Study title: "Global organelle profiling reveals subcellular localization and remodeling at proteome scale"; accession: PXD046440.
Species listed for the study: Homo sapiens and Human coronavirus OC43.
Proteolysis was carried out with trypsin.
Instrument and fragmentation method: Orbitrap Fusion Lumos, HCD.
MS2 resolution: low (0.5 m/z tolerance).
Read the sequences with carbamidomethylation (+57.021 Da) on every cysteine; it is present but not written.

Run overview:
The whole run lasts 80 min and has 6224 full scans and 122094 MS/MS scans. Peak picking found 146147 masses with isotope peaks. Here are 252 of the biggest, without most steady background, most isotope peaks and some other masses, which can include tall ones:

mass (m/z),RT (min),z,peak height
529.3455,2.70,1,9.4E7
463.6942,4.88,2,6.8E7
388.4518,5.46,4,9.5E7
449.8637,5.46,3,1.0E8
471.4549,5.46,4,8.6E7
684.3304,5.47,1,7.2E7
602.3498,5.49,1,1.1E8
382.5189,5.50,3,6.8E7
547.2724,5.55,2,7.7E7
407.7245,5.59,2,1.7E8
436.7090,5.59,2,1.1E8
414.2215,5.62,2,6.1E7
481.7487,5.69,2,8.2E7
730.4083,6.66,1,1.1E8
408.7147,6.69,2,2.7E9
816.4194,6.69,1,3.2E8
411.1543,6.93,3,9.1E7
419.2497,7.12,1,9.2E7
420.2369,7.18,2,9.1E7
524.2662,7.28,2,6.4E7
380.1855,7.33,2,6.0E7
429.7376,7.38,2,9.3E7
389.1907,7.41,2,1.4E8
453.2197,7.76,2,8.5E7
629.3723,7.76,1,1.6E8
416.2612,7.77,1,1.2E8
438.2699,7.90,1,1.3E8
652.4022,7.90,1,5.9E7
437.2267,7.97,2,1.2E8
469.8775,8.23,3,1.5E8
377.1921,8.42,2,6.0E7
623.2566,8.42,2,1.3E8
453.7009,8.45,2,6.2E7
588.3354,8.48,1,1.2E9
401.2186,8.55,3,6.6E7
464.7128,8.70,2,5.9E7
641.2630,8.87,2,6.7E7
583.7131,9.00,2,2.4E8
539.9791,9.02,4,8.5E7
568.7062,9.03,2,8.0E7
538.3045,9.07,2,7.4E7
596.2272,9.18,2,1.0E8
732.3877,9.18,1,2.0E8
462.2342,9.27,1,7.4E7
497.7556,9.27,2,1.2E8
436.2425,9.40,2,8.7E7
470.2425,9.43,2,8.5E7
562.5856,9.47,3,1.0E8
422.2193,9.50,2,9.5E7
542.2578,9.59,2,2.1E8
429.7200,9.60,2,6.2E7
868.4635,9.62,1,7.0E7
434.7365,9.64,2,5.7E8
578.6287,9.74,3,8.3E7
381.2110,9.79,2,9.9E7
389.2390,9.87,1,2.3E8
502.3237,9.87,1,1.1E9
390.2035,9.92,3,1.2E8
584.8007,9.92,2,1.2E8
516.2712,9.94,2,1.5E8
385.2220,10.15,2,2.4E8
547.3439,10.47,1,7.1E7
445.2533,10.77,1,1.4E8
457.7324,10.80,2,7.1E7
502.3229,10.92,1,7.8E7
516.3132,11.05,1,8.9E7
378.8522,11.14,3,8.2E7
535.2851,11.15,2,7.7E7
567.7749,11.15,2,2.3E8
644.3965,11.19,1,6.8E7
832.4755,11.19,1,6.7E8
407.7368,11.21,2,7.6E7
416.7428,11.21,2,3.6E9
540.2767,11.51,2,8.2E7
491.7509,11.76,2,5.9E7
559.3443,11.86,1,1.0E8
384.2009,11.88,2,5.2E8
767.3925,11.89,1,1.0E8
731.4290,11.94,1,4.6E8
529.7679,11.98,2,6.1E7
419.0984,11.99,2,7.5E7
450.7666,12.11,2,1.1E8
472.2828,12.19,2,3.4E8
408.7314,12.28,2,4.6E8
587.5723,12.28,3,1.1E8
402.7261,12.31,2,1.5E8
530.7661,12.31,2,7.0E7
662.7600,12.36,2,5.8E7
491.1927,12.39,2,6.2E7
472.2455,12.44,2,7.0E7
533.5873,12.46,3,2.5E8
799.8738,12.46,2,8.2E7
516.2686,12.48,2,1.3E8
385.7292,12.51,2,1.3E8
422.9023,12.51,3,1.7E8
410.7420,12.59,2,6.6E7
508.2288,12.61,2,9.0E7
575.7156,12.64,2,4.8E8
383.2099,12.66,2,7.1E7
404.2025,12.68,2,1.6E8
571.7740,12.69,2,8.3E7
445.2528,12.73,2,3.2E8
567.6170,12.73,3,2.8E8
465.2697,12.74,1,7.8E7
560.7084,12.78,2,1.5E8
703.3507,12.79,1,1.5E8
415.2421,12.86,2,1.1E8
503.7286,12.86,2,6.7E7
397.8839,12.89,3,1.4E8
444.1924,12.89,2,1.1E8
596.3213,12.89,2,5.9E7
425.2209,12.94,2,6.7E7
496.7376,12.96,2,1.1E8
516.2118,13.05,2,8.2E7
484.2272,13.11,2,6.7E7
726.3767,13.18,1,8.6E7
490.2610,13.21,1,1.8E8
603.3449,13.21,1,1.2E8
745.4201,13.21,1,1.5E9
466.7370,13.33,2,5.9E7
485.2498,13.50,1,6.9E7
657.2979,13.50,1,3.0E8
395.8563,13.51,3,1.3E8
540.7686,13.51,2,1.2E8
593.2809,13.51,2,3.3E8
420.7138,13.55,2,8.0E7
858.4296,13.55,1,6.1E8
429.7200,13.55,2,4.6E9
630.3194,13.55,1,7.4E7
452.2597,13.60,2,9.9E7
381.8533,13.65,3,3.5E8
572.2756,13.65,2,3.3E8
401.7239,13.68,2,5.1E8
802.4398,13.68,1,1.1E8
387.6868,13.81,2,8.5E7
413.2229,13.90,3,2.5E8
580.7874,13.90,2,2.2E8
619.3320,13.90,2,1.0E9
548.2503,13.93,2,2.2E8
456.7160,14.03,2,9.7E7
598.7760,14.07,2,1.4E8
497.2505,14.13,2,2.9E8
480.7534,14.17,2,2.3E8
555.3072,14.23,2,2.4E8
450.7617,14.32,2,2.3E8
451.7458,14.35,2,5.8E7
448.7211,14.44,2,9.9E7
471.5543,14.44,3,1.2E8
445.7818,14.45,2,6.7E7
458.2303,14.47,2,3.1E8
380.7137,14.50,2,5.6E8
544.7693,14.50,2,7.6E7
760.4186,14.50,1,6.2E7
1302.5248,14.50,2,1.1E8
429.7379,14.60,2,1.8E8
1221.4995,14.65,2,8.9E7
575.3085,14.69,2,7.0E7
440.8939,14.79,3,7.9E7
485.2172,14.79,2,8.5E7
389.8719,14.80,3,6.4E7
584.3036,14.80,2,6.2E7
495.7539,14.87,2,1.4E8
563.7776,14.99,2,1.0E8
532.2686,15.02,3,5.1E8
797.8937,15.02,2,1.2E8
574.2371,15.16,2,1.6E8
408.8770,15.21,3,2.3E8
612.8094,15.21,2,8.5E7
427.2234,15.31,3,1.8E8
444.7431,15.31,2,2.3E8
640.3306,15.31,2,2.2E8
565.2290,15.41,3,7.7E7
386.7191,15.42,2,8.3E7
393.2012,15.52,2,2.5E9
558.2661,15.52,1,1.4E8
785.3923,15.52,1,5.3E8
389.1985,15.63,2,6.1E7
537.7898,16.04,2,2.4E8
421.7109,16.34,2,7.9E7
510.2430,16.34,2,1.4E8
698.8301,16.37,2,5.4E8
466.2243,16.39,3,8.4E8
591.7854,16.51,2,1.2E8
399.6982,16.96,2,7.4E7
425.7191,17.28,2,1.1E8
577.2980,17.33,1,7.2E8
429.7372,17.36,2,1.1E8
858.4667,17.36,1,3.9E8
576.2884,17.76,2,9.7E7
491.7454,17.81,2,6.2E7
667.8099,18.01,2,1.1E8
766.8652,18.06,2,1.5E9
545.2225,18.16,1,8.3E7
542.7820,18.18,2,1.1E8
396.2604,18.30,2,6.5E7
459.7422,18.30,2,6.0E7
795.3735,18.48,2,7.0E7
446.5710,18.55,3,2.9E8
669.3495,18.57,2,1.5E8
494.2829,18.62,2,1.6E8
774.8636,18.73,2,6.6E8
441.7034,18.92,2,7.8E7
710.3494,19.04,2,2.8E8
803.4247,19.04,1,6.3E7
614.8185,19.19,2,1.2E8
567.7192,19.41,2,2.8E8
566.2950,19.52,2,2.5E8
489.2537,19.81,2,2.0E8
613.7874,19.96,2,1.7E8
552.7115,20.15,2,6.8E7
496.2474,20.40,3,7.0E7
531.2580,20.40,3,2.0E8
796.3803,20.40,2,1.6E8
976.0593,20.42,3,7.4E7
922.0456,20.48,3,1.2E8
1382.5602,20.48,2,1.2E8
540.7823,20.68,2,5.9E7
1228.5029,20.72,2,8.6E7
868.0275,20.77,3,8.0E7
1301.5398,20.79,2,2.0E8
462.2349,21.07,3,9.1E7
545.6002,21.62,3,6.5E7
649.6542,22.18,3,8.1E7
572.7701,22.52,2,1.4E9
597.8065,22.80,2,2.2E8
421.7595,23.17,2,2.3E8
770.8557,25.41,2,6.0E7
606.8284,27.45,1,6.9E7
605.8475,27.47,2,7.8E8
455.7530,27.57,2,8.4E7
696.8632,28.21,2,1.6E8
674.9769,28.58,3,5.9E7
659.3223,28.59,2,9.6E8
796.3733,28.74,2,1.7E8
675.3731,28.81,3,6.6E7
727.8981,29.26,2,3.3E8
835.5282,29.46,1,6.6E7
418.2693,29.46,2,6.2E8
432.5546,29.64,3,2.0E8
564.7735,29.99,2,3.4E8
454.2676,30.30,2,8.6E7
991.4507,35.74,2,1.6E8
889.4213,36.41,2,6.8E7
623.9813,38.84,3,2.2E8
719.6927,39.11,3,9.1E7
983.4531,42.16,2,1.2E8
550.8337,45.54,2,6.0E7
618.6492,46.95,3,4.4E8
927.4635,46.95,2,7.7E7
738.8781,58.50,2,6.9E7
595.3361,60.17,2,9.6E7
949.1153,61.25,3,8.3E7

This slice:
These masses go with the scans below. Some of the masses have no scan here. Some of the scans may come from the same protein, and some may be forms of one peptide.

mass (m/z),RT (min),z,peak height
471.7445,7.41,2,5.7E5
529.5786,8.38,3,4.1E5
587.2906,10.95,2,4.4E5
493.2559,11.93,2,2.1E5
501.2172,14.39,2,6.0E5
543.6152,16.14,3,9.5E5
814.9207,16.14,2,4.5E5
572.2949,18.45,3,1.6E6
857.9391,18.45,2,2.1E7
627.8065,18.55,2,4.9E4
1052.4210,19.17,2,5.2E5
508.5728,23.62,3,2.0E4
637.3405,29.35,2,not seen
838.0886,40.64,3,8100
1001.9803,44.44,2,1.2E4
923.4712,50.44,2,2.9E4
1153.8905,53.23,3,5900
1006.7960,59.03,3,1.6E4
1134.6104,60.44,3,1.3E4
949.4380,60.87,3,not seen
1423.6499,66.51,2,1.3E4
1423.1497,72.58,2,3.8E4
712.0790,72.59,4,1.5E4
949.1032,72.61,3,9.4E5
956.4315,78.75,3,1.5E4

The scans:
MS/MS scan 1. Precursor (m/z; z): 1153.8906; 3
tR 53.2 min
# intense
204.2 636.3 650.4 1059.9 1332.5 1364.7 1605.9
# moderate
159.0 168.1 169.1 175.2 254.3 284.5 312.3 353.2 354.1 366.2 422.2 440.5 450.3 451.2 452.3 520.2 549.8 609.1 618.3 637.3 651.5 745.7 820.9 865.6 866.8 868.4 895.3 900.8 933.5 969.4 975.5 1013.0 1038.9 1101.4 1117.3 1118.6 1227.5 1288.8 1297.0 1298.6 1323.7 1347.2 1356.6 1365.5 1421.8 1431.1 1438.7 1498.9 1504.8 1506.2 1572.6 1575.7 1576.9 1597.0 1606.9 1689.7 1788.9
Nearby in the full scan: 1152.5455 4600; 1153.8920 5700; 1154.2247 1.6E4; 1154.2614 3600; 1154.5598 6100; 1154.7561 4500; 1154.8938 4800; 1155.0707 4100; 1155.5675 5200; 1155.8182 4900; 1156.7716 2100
Assigned peaks:
175.2: y1+ +R
312.3: y2+ +H
650.4: y5+ +PQL
865.6: y7+ +SQ
1438.7: y12+
354.1: b3+ +SVS(+79.97)
1118.6: b11+
1364.7: y11-NH3+
1421.8: y12-NH3+
169.1: b2-H2O+
353.2: b4-H3PO4+
520.2: b5-H2O+
636.3: b7-H3PO4+
933.5: b10-H3PO4+
1332.5: b25-H2O++
637.3: b7-H3PO4+ 13C
651.5: y5+ 13C
Suggested sequence: SVS(+79.97)PSPVPLSSNYIAQISNGQQLM(+15.99)SQPQLHR
Conf.: 25%
Other candidates: S(+79.97)VSPSPVPLSSNYIAQISNGQQLM(+15.99)SQPQLHR (prob. 25%); SVSPSPVPLSSNYIAQIS(+79.97)NGQQLM(+15.99)SQPQLHR (prob. 20%); SVSPS(+79.97)PVPLSSNYIAQISNGQQLM(+15.99)SQPQLHR (prob. 5%)
Protein: Kinesin-like protein KIF23 (KIF23, Q02241), if the peptide is right

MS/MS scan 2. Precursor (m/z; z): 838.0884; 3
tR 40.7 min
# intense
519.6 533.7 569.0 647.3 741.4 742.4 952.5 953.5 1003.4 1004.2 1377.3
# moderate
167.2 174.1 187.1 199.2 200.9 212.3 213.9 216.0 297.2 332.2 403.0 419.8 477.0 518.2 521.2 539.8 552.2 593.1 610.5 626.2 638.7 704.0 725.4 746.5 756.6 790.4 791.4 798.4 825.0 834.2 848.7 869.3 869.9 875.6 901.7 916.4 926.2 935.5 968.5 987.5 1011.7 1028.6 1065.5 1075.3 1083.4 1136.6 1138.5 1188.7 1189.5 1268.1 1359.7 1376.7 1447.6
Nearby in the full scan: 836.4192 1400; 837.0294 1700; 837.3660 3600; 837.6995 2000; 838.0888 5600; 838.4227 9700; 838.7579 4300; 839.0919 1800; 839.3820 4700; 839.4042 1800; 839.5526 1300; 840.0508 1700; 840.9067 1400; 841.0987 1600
Assigned peaks:
332.2: y3+ +ANK
518.2: y5+ +DA
647.3: y6+ +E
1003.4: y9+ +ENL
1188.7: y11+ +NA
638.7: y12++ +S
1376.7: y13+ +T
1447.6: y14+ +A
213.9: b4++
741.4: b7+ +SLD
419.8: b8++ +P
952.5: b9+ +N
477.0: b9++
1065.5: b10+ +L
533.7: b10++
1136.6: b11+ +A
569.0: b11++
610.5: b12-H2O++
746.5: b15-H2O++
742.4: b7+ 13C
953.5: b9+ 13C
Suggested sequence: RAVVSLDPNLATSNAENLEDAANK
Conf.: 99%
Protein: Centrosome and spindle pole-associated protein 1 (CSPP1, Q1MSJ5)

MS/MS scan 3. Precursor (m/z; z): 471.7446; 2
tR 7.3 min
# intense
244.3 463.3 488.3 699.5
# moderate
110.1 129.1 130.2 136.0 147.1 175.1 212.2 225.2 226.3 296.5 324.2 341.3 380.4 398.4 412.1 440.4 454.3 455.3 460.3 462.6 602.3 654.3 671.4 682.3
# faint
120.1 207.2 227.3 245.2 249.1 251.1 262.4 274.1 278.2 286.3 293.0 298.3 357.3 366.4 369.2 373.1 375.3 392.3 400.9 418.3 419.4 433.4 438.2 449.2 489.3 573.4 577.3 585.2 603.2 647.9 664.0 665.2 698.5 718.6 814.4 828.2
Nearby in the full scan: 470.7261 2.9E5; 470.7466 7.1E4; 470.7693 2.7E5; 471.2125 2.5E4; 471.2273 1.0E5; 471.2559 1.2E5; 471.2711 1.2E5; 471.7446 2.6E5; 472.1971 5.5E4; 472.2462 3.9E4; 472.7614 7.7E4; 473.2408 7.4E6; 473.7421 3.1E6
Assigned peaks:
147.1: y1+ +K
244.3: y2+ +P
455.3: y4+ +PN
286.3: b2+ +RE
357.3: b3+ +A
488.3: b4+ +M
699.5: b6+ +PN
226.3: y2-H2O+
438.2: y4-NH3+
682.3: b6-NH3+
460.3: a4+
671.4: a6+
129.1: a1+ or y1-H2O+
341.3: y3-NH3+ or b6-H2O++
489.3: b4+ 13C
Suggested sequence: REAMPNPK
Conf.: 99%
Protein: Kinesin-like protein KIF23 (KIF23, Q02241)

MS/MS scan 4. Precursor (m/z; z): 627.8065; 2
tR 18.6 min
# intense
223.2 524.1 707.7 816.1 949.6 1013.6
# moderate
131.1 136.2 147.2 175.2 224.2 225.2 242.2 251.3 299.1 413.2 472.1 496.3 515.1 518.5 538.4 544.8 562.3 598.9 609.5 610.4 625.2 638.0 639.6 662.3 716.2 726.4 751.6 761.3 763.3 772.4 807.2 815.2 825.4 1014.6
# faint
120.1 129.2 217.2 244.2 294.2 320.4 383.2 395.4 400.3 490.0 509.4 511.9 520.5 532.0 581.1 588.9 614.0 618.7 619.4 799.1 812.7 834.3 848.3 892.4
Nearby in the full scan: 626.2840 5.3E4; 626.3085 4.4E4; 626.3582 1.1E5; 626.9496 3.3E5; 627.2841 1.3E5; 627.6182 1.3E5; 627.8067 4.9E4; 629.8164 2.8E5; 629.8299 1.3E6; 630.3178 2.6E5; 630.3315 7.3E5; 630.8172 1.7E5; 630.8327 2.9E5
Assigned peaks:
147.2: y1+ +K
294.2: y2+ +M(+15.99)
496.3: y4+ +TT
625.2: y5+ +E
726.4: y6+ +T
825.4: y7+ +V
1013.6: y9+ +GM
242.2: b2+ +LQ
299.1: b3+ +G
129.2: y1-H2O+
413.2: b4-NH3+
1014.6: y9+ 13C
Suggested sequence: LQGMVTETTM(+15.99)K
Conf.: 99%
Protein: Kinesin-like protein KIF23 (KIF23, Q02241)

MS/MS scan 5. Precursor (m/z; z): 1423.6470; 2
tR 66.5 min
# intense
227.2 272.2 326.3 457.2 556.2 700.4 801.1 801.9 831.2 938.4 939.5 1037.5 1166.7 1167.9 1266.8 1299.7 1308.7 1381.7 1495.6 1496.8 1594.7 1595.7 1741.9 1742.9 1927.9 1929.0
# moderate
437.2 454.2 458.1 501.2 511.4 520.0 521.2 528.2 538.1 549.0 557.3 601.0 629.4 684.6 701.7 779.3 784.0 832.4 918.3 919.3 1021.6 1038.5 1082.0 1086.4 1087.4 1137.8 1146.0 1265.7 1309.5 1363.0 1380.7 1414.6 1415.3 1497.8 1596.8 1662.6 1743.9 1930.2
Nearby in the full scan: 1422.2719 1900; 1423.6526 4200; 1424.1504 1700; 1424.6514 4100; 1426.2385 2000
Assigned peaks:
272.2: y2+ +PR
501.2: y4+ +TQ
939.5: y8+
1266.8: y11+ +VEV
1381.7: y12+ +D
1496.8: y13+ +D
1595.7: y14+ +V
1742.9: y15+ +F
1082.0: y18++ +FSW
1146.0: y19++ +Q
1308.7: y22++ +PEV
457.2: b4+
556.2: b5+ +V
918.3: b8+ +QFS
1021.6: y9-NH3+
1086.4: b9-H2O+
528.2: a5+
1414.6: prec-H2O++
458.1: b4+ 13C
557.3: b5+ 13C
1087.4: b9-H2O+ 13C
1497.8: y13+ 13C
1596.8: y14+ 13C
1743.9: y15+ 13C
Suggested sequence: DDPEVQFSWFVDDVEVHTAQ(+0.98)TQPR
Conf.: 15%
Other candidates: DDPEVQ(+0.98)FSWFVDDVEVHTAQTQPR (prob. 5%); DDPEVQFSWFVDDVEVHTAQTQPR via the M+1 peak (prob. 5%)

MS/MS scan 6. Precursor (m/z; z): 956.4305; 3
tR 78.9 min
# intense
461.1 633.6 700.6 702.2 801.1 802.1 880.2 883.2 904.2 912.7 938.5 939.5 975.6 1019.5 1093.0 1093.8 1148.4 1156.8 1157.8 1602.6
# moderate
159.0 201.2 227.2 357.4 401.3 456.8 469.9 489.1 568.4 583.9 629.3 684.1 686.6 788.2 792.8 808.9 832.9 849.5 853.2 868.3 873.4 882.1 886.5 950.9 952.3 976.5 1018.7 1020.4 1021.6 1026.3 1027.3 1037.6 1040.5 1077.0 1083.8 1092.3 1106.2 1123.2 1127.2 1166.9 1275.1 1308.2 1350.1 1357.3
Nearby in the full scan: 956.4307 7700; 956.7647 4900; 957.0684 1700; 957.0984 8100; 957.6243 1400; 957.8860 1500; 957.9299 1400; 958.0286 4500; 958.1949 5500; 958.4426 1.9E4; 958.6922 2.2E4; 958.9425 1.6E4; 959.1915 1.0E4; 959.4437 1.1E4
Assigned peaks:
629.3: y5+
700.6: y6+ +A
401.3: y7++ +T
938.5: y8+ +H
469.9: y8++
1037.6: y9+ +V
583.9: y10++ +E
633.6: y11++ +V
702.2: y12++ +D(+21.98)
808.9: y14++ +VD
975.6: y16++ +WF
1019.5: y17++ +S
1093.0: y18++ +F
1156.8: y19++ +Q
684.1: b6+
1602.6: b13+
873.4: y15-H2O++
792.8: b13-H2O++
159.0: imm. W
939.5: y8+ 13C
Suggested sequence: DDPEVQFSWFVDDVEVHTAQTQPR with a sodium ion in place of a proton (+21.982 Da) (unlocalised)
Conf.: 90%

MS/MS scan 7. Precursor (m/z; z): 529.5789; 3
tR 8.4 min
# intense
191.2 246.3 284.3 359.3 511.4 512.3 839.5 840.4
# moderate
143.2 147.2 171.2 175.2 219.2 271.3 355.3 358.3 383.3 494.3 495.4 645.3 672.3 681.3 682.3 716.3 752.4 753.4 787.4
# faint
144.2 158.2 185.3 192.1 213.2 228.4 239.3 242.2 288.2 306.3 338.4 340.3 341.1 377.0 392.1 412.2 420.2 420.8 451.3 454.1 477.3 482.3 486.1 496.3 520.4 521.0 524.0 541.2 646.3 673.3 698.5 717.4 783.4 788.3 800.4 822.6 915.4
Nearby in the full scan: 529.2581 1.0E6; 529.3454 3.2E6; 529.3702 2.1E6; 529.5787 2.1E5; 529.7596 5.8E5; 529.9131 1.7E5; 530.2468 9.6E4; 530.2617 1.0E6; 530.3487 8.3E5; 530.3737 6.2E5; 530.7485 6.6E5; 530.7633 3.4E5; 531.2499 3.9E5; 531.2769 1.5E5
Assigned peaks:
147.2: y1+ +K
412.2: y3+ +HQ
271.3: y4++ +E
672.3: y5+ +M
800.4: y6+ +Q
645.3: b5+
716.3: b6+ +A
787.4: b7+ +A
915.4: b8+ +Q
646.3: b5+ 13C
673.3: y5+ 13C
717.4: b6+ 13C
788.3: b7+ 13C
Suggested sequence: ERETEAAQMEHQK
Conf.: 90%
Protein: CDK5 regulatory subunit-associated protein 2 (CDK5RAP2, Q96SN8)

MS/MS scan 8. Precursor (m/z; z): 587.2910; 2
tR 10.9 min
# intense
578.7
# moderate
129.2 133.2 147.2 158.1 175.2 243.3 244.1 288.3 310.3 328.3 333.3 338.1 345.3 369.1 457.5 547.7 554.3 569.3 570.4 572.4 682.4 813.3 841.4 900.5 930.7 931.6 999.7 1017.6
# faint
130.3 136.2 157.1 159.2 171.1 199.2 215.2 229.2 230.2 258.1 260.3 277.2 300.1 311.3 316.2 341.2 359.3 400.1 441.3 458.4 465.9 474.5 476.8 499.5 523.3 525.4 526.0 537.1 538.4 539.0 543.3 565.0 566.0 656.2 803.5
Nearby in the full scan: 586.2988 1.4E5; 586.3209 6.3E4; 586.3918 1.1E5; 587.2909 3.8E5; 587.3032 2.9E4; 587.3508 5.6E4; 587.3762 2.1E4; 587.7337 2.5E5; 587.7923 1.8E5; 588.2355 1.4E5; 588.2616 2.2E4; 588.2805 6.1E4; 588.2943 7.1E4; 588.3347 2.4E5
Assigned peaks:
175.2: y1+ +R
333.3: y3+ +TG
930.7: y8+
465.9: y8++
1017.6: y9+ +S
244.1: b2+ +RS
341.2: b3+ +P
841.4: b7+
999.7: b9+ +TG
158.1: y1-NH3+
215.2: y2-NH3+
316.2: y3-NH3+
129.2: a1+
570.4: a5+
578.7: prec-H2O++
931.6: y8+ 13C
Suggested sequence: RSPAWNETGR
Conf.: 99%
Protein: Trinucleotide repeat-containing gene 6B protein (TNRC6B, Q9UPQ9)

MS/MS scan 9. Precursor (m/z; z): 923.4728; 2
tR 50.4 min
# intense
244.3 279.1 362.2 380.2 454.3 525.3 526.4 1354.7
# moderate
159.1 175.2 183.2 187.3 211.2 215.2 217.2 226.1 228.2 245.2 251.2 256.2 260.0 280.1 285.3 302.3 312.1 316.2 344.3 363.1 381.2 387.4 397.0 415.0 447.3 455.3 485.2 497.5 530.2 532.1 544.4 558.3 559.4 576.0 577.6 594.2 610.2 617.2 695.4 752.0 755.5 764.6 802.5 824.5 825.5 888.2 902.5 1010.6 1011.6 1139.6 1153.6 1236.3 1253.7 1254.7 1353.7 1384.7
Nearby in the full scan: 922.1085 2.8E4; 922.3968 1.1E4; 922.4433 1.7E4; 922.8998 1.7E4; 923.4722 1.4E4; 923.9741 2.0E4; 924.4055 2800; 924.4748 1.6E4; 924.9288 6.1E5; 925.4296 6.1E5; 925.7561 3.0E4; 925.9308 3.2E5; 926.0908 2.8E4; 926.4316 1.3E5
Assigned peaks:
244.3: y2+ +PK
454.3: y4+ +PL
525.3: y5+ +A
695.4: y7+ +AV
824.5: y8+ +E
1010.6: y9+ +W
1353.7: y12+ +TNQ
279.1: b2+ +YD
380.2: b3+ +T
594.2: b5+ +IT
226.1: y2-H2O+
362.2: b3-H2O+
251.2: a2+
159.1: imm. W
1011.6: y9+ 13C
Suggested sequence: YDTITNQWEAVAPLPK
Conf.: 99%
Protein: Kelch-like protein 29 (KLHL29, Q96CT2)

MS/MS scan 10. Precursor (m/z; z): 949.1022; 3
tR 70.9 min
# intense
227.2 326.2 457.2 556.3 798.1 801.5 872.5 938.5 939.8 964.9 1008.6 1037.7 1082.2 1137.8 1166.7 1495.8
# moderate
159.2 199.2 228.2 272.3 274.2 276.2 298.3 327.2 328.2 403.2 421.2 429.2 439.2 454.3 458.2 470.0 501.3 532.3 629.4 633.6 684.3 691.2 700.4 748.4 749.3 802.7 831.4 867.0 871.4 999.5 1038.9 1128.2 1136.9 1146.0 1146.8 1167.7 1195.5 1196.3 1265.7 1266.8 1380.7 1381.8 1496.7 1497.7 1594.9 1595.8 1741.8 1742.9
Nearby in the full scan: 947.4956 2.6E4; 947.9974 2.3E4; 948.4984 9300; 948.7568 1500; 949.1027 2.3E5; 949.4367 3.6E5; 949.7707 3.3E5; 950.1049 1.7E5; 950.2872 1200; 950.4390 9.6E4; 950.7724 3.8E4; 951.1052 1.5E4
Compared with scan 6, this peptide measures about 21.98 Da lighter. Recurring here: that scan's b6+, y5+, y6+, y8+, y8++, y9+ and y11++. Moved by the same mass, divided by the ion's charge: scan 6's y12++ to 691.2, y14++ to 798.1, y16++ to 964.9, y19++ to 1146.0.
Assigned peaks:
272.3: y2+ +PR
501.3: y4+ +TQ
629.4: y5+ +Q
700.4: y6+ +A
801.5: y7+ +T
938.5: y8+ +H
470.0: y8++
1037.7: y9+ +V
1166.7: y10+ +E
1265.7: y11+ +V
633.6: y11++
1380.7: y12+ +D
691.2: y12++
1495.8: y13+ +D
748.4: y13++
1594.9: y14+ +V
798.1: y14++
1741.8: y15+ +F
871.4: y15++
964.9: y16++ +W
1146.0: y19++ +QFS
1195.5: y20++ +V
872.5: y22+++ +PE
328.2: b3+ +DDP
457.2: b4+ +E
556.3: b5+ +V
684.3: b6+ +Q
831.4: b7+ +F
439.2: b4-H2O+
429.2: a4+
159.2: imm. W
458.2: b4+ 13C
1167.7: y10+ 13C
1266.8: y11+ 13C
1381.8: y12+ 13C
1496.7: y13+ 13C
1595.8: y14+ 13C
1742.9: y15+ 13C
Suggested sequence: DDPEVQFSWFVDDVEVHTAQTQPR
Conf.: 99%

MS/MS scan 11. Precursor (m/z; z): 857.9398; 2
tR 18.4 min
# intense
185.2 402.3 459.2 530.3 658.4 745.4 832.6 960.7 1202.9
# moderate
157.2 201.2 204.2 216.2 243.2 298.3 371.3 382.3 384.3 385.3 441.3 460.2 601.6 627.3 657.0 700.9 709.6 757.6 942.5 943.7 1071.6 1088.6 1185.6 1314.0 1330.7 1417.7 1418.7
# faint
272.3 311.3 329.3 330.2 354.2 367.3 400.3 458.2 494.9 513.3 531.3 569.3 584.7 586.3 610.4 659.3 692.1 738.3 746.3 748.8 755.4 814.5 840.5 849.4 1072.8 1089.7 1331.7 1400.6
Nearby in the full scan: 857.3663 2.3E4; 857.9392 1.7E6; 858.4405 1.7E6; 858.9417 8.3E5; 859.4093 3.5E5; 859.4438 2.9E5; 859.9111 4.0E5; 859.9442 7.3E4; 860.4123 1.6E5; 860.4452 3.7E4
Assigned peaks:
204.2: y2+ +GK
402.3: y4+ +PT
459.2: y5+ +G
530.3: y6+ +A
658.4: y8+ +GA
745.4: y9+ +S
832.6: y10+ +S
960.7: y11+ +Q
1088.6: y12+ +Q
1330.7: y14+ +QN
1417.7: y15+ +S
709.6: y15++
185.2: b2+ +LA
298.3: b3+ +L
385.3: b4+ +S
627.3: b6+ +QN
755.4: b7+ +Q
1185.6: b12+
384.3: y4-H2O+
441.3: y5-H2O+
814.5: y10-H2O+
1071.6: y12-NH3+
657.0: y14-H2O++
1400.6: y15-NH3+
367.3: b4-H2O+
610.4: b6-NH3+
738.3: b7-NH3+
157.2: a2+
942.5: y11-H2O+ or a9+
460.2: y5+ 13C
531.3: y6+ 13C
659.3: y8+ 13C
746.3: y9+ 13C
1072.8: y12-NH3+ 13C
1089.7: y12+ 13C
1331.7: y14+ 13C
1418.7: y15+ 13C
Suggested sequence: LALSQNQQSSGAAGPTGK
Conf.: 99%
Protein: Luc7-like protein 3 (LUC7L3, O95232)

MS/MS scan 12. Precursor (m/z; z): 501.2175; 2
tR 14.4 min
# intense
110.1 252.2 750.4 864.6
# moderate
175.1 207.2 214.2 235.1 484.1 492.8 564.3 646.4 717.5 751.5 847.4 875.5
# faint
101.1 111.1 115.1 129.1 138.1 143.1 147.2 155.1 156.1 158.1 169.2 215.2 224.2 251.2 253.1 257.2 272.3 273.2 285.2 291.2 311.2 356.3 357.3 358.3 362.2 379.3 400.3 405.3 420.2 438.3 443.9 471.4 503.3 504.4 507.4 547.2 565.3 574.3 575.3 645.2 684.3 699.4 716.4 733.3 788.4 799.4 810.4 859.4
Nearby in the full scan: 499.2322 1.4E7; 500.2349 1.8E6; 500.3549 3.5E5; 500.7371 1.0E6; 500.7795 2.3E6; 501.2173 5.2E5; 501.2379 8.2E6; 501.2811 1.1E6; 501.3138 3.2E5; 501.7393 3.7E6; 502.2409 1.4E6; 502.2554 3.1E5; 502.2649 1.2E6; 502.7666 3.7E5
Assigned peaks:
175.1: y1+ +R
750.4: y6+
252.2: b2+ +NH
575.3: b5+ +DHA
158.1: y1-NH3+
733.3: y6-NH3+
235.1: b2-NH3+
810.4: b7-NH3+
224.2: a2+
110.1: imm. H
751.5: y6+ 13C
Suggested sequence: NHDHADHR
Conf.: 25%
Other candidates: NHDAHDHR (prob. 15%)
Protein: Plexin-A3 (PLXNA3, P51805), if the peptide is right

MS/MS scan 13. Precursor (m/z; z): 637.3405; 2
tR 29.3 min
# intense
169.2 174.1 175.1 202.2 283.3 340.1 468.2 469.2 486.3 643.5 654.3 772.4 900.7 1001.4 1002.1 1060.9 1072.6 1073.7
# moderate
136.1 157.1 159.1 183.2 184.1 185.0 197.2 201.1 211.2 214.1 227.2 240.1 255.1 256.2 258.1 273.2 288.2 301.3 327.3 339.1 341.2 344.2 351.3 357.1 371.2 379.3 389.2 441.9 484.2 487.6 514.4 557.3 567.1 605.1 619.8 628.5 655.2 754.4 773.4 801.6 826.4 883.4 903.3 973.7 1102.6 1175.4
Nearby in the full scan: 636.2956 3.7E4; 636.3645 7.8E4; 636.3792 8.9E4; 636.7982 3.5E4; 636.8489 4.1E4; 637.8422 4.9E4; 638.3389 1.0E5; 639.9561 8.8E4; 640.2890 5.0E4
Assigned peaks:
175.1: y1+ +R
288.2: y2+ +L
514.4: y4+ +LL
643.5: y5+ +E
772.4: y6+ +E
900.7: y7+ +Q
1001.4: y8+ +T
1072.6: y9+ +A
202.2: b2+ +NS
273.2: b3+ +A
157.1: y1-H2O+
754.4: y6-H2O+
255.1: b3-H2O+
256.2: b3-NH3+
357.1: b4-NH3+
484.2: b5-H2O+
174.1: a2+
628.5: prec-H2O++
773.4: y6+ 13C
1073.7: y9+ 13C
Suggested sequence: NSATQEELLLR
Conf.: 99%
Protein: Glucose-fructose oxidoreductase domain-containing protein 2 (GFOD2, Q3B7J2)

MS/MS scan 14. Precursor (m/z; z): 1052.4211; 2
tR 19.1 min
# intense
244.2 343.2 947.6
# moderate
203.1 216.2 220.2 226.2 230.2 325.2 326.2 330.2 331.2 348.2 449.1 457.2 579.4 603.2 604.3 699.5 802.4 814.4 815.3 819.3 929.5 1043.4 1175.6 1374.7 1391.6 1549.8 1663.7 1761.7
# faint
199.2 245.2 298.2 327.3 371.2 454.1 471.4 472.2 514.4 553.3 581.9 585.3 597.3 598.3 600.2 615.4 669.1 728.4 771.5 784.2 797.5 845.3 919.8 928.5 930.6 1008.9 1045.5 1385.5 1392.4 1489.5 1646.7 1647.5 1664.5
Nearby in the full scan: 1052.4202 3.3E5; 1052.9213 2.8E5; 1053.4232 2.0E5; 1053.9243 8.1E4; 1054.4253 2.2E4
Assigned peaks:
220.2: y2+ +SN
348.2: y3+ +Q
449.1: y4+ +T
1045.5: y9+
1489.5: y13+
1761.7: y16+ +NGT
244.2: b2+ +NE
343.2: b3+ +V
457.2: b4+ +N
615.4: b6+ +GT
203.1: y2-NH3+
330.2: y3-H2O+
603.2: y6-H2O+
604.3: y6-NH3+
819.3: y8-H3PO4+
947.6: y9-H3PO4+
1175.6: y11-H3PO4+
1391.6: y13-H3PO4+
1549.8: y15-H3PO4+
1663.7: y16-H3PO4+
226.2: b2-H2O+
325.2: b3-H2O+
597.3: b6-H2O+
598.3: b6-NH3+
814.4: b8-NH3+
928.5: b9-H2O+
929.5: b9-NH3+
216.2: a2+
1043.4: prec-H2O++
930.6: b9-NH3+ 13C
Suggested sequence: NEVNGTSEDIKS(+79.97)EGDTQSN
Conf.: 90%
Protein: Luc7-like protein 3 (LUC7L3, O95232)

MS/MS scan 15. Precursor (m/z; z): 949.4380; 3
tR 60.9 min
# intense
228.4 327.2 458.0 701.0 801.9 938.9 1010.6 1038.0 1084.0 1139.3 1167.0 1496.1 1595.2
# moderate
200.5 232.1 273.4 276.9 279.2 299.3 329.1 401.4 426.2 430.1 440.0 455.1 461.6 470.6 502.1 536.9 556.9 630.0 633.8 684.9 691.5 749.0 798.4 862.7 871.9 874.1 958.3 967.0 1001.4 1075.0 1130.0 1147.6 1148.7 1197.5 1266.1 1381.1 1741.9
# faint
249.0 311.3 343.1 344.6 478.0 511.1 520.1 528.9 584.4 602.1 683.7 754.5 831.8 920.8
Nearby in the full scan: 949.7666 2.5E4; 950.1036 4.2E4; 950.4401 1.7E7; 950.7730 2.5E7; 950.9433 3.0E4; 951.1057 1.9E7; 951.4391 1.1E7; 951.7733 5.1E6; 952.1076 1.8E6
Against scan 10, this peptide measures about 1.01 Da heavier. Recurring here: that scan's y7+, y11++, y12++, y14++ and y15++.
Assigned peaks:
502.1: y4+
630.0: y5+ +Q
701.0: y6+ +A
801.9: y7+ +T
401.4: y7++
520.1: y9++ +VH
584.4: y10++ +E
633.8: y11++ +V
691.5: y12++ +D
749.0: y13++ +D
798.4: y14++ +V
871.9: y15++ +F
862.7: y15-H2O++
Suggested sequence: DDPEVQFSWFVDDVEVHTAQTQ(+0.98)PR
Conf.: 85%

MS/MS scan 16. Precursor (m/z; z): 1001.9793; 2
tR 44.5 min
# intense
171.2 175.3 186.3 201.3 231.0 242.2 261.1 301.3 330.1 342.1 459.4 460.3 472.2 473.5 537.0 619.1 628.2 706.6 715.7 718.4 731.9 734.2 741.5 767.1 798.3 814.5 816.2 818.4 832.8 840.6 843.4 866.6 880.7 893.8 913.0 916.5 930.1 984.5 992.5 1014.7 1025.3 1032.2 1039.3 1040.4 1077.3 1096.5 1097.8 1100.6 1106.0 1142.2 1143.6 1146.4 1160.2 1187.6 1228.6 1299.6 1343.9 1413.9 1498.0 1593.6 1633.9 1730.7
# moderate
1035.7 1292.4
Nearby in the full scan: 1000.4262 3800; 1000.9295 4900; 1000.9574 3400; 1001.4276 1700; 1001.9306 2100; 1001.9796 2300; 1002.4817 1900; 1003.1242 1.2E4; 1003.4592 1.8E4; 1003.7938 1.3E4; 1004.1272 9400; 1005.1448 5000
Assigned peaks:
175.3: y1+ +R
893.8: y8+
1097.8: y10+ +GF
1228.6: y11+ +M
1299.6: y12+ +A
1413.9: y13+ +N
1633.9: y15+ +GY
242.2: b2+ +LQ
Suggested sequence: LQQGYNAMGFSQ(+0.98)GGQFLR
Conf.: 50%
Other candidates: LQQGYNAMGFSQGGQ(+0.98)FLR (prob. 40%)
Protein: Palmitoyl-protein thioesterase 1 (PPT1, P50897)

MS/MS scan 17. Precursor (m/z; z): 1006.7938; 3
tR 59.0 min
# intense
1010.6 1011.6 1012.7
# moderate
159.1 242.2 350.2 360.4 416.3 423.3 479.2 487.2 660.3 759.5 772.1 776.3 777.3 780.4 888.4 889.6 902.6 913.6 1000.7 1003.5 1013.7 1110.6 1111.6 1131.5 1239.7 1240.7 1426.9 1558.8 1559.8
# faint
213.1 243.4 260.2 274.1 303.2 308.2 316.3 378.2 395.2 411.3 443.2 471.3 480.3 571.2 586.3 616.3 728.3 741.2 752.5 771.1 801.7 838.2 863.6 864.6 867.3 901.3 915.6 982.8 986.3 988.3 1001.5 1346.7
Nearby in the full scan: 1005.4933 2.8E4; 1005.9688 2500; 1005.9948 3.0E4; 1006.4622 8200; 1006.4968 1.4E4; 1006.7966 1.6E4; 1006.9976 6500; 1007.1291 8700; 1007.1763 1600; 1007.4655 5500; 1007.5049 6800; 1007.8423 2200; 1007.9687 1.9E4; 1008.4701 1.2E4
Assigned peaks:
303.2: y2+ +QR
416.3: y3+ +L
487.2: y4+ +A
616.3: y5+ +E
776.3: y6+ +C
889.6: y7+ +L
1003.5: y8+ +N
1131.5: y9+ +Q
1346.7: y11+ +TN
1558.8: y13+ +PD
780.4: y13++
274.1: b3+ +SGE
660.3: b6+ +WEA
888.4: b8+ +VE
571.2: b5-H2O+
741.2: b7-H2O+
759.5: b7+ or y6-NH3+
1000.7: prec-H2O+++
159.1: imm. W
777.3: y6+ 13C
1559.8: y13+ 13C
Suggested sequence: SGEWEAVEVLTEEPDTNQNLCEALQR via the M+1 peak
Conf.: 90%
Other candidates: SGEWEAVEVLTEEPDTN(+0.98)QNLCEALQR (prob. 10%)
Protein: Glucose-fructose oxidoreductase domain-containing protein 2 (GFOD2, Q3B7J2)

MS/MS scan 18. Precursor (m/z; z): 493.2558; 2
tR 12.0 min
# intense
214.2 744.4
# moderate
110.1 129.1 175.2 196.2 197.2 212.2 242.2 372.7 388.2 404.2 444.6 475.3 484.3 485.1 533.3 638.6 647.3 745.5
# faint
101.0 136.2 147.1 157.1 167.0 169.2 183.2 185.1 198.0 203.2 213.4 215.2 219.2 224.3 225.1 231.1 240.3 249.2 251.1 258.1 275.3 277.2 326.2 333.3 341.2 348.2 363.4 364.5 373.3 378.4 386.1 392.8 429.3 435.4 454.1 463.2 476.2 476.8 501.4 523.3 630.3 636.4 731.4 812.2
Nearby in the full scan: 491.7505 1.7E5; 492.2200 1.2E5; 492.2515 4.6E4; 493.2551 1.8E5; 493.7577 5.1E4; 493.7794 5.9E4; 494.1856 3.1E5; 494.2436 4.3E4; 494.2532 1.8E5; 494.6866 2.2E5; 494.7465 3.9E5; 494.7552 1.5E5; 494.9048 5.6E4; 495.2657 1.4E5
Assigned peaks:
175.2: y1+ +R
333.3: y3+ +SA
404.2: y4+ +A
533.3: y5+ +E
647.3: y6+ +N
744.4: y7+ +P
372.7: y7++
429.3: y8++ +I
242.2: b2+ +QI
157.1: y1-H2O+
630.3: y6-NH3+
224.3: b2-H2O+
636.4: b6-NH3+
101.0: a1+
214.2: a2+
484.3: prec-H2O++
745.5: y7+ 13C
Suggested sequence: QIPNEASAR
Conf.: 99%
Protein: Coiled-coil domain-containing protein 14 (CCDC14, Q49A88)

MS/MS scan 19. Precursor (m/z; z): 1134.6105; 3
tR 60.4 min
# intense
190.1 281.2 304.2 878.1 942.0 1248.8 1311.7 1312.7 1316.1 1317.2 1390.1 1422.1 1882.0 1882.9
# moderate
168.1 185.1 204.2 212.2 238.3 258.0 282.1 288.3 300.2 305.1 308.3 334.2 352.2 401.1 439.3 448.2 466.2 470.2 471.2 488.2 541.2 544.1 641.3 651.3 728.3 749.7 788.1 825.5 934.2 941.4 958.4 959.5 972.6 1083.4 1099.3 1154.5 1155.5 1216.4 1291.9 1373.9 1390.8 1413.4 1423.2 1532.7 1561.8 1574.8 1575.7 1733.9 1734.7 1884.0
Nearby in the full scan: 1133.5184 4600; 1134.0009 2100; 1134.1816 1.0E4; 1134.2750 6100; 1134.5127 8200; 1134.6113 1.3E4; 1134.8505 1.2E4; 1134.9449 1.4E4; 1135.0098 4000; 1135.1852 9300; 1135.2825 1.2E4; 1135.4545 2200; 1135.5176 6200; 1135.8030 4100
Assigned peaks:
288.3: y2+ +LR
958.4: y8+
1154.5: y10+ +PV
1291.9: y11+ +H
1390.8: y12+ +V
1574.8: y14+ +PS
788.1: y14++
1882.0: y17+ +PPI
941.4: y17++
1083.4: y20++ +PSV
1316.1: y25++
185.1: b2+ +IA
281.2: b5++ +FQT
641.3: b6-NH3+
304.2: a3+
959.5: y8+ 13C
1155.5: y10+ 13C
1575.7: y14+ 13C
1882.9: y17+ 13C
Suggested sequence: IAFQTPLPPLSAPSVPPIPSVHPVPSQNEDLR via the M+1 peak
Conf.: 60%
Other candidates: IAFQTPLPPLSAPSVPPIPSVHPVPSQN(+0.98)EDLR (prob. 15%); IAFQ(+0.98)TPLPPLSAPSVPPIPSVHPVPSQNEDLR (prob. 5%)
Protein: Centrosome and spindle pole-associated protein 1 (CSPP1, Q1MSJ5)

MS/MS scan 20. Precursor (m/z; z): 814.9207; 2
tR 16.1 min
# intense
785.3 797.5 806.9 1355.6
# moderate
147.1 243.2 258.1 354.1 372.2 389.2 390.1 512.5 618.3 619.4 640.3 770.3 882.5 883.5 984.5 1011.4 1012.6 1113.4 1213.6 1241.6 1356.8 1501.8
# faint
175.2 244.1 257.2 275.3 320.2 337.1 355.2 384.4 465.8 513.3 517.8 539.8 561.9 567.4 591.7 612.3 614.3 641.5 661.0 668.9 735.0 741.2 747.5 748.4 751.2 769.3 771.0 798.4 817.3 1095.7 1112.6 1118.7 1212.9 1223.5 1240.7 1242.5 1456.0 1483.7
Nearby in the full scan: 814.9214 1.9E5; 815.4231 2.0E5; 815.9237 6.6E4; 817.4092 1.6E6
Assigned peaks:
147.1: y1+ +K
275.3: y2+ +Q
389.2: y3+ +N
618.3: y5+ +TQ
747.5: y6+ +E
640.3: b5+
769.3: b6+ +E
882.5: b7+ +L
1011.4: b8+ +E
1112.6: b9+ +T
1240.7: b10+ +Q
257.2: y2-H2O+
258.1: y2-NH3+
372.2: y3-NH3+
614.3: y10-H2O++
1223.5: b10-NH3+
243.2: a2+
612.3: a5+
641.5: b5+ 13C
Suggested sequence: RNLQQELETQNQK
Conf.: 99%
Protein: Kinesin-like protein KIF23 (KIF23, Q02241)

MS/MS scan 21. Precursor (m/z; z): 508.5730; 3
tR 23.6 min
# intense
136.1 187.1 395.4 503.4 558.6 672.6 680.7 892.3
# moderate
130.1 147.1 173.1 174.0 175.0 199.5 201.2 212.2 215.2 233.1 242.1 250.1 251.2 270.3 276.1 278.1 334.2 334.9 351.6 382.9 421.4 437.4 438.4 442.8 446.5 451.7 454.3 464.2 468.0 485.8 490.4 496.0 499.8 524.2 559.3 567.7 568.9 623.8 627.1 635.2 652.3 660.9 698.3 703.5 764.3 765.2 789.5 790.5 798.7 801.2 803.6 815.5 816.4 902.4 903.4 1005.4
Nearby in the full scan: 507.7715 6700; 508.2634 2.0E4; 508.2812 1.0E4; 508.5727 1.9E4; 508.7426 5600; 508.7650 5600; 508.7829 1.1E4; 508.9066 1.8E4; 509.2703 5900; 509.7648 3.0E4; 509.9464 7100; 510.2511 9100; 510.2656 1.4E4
Assigned peaks:
175.0: y1+ +R
464.2: y3+ +CE
627.1: y4+ +Y
764.3: y5+ +H
382.9: y5++
892.3: y6+ +Q
446.5: y6++
1005.4: y7+ +L
503.4: y7++
567.7: y8++ +Q
623.8: y9++ +L
680.7: y10++ +N
278.1: b2+ +YN
250.1: a2+
136.1: imm. Y
765.2: y5+ 13C
Suggested sequence: YNLQLQHYCER
Conf.: 99%
Protein: Centrosome and spindle pole-associated protein 1 (CSPP1, Q1MSJ5)

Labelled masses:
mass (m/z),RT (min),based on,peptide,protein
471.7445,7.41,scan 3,REAMPNPK,KIF23
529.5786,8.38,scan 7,ERETEAAQMEHQK,CDK5RAP2
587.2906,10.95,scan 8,RSPAWNETGR,TNRC6B
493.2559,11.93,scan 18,QIPNEASAR,CCDC14
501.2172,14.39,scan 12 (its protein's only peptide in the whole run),NHDHADHR (only a guess),"PLXNA3, if the peptide is right (rests on one peptide)"
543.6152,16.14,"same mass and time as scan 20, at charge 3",RNLQQELETQNQK,KIF23
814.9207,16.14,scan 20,RNLQQELETQNQK,KIF23
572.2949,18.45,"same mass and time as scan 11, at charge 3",LALSQNQQSSGAAGPTGK,LUC7L3
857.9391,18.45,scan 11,LALSQNQQSSGAAGPTGK,LUC7L3
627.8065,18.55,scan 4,LQGMVTETTM(+15.99)K,KIF23
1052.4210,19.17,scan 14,NEVNGTSEDIKS(+79.97)EGDTQSN,LUC7L3
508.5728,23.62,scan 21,YNLQLQHYCER,CSPP1
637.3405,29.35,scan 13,NSATQEELLLR,GFOD2
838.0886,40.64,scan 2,RAVVSLDPNLATSNAENLEDAANK,CSPP1
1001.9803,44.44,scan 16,LQQGYNAMGFSQ(+0.98)GGQFLR (site uncertain),PPT1
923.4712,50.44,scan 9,YDTITNQWEAVAPLPK,KLHL29
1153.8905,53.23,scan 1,SVS(+79.97)PSPVPLSSNYIAQISNGQQLM(+15.99)SQPQLHR (only a guess),"KIF23, if the peptide is right"
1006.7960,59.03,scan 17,SGEWEAVEVLTEEPDTNQNLCEALQR via the M+1 peak,GFOD2
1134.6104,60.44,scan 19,IAFQTPLPPLSAPSVPPIPSVHPVPSQNEDLR via the M+1 peak (uncertain),CSPP1
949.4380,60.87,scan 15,DDPEVQFSWFVDDVEVHTAQTQ(+0.98)PR,-
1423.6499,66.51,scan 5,DDPEVQFSWFVDDVEVHTAQ(+0.98)TQPR (only a guess),-
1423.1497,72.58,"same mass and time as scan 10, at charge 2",DDPEVQFSWFVDDVEVHTAQTQPR,-
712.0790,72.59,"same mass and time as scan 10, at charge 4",DDPEVQFSWFVDDVEVHTAQTQPR,-
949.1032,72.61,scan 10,DDPEVQFSWFVDDVEVHTAQTQPR,-
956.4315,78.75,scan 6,DDPEVQFSWFVDDVEVHTAQTQPR with a sodium ion in place of a proton (+21.982 Da) (unlocalised),-

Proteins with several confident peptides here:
- Scans 2, 19 and 21: 3 peptides of Centrosome and spindle pole-associated protein 1 (CSPP1, Q1MSJ5). These scans cover residues 484-515, 714-737 and 857-867 of its 1256 residues.
- Scans 3, 4 and 20: 3 peptides of Kinesin-like protein KIF23 (KIF23, Q02241). These scans cover residues 176-183, 587-599 and 614-624 of its 960 residues. Scan 1 may belong here too.
- Scans 11 and 14: 2 peptides of Luc7-like protein 3 (LUC7L3, O95232). These scans cover residues 107-124 and 414-432 of its 432 residues.
- Scans 13 and 17: 2 peptides of Glucose-fructose oxidoreductase domain-containing protein 2 (GFOD2, Q3B7J2). These scans cover residues 272-282 and 357-382 of its 385 residues.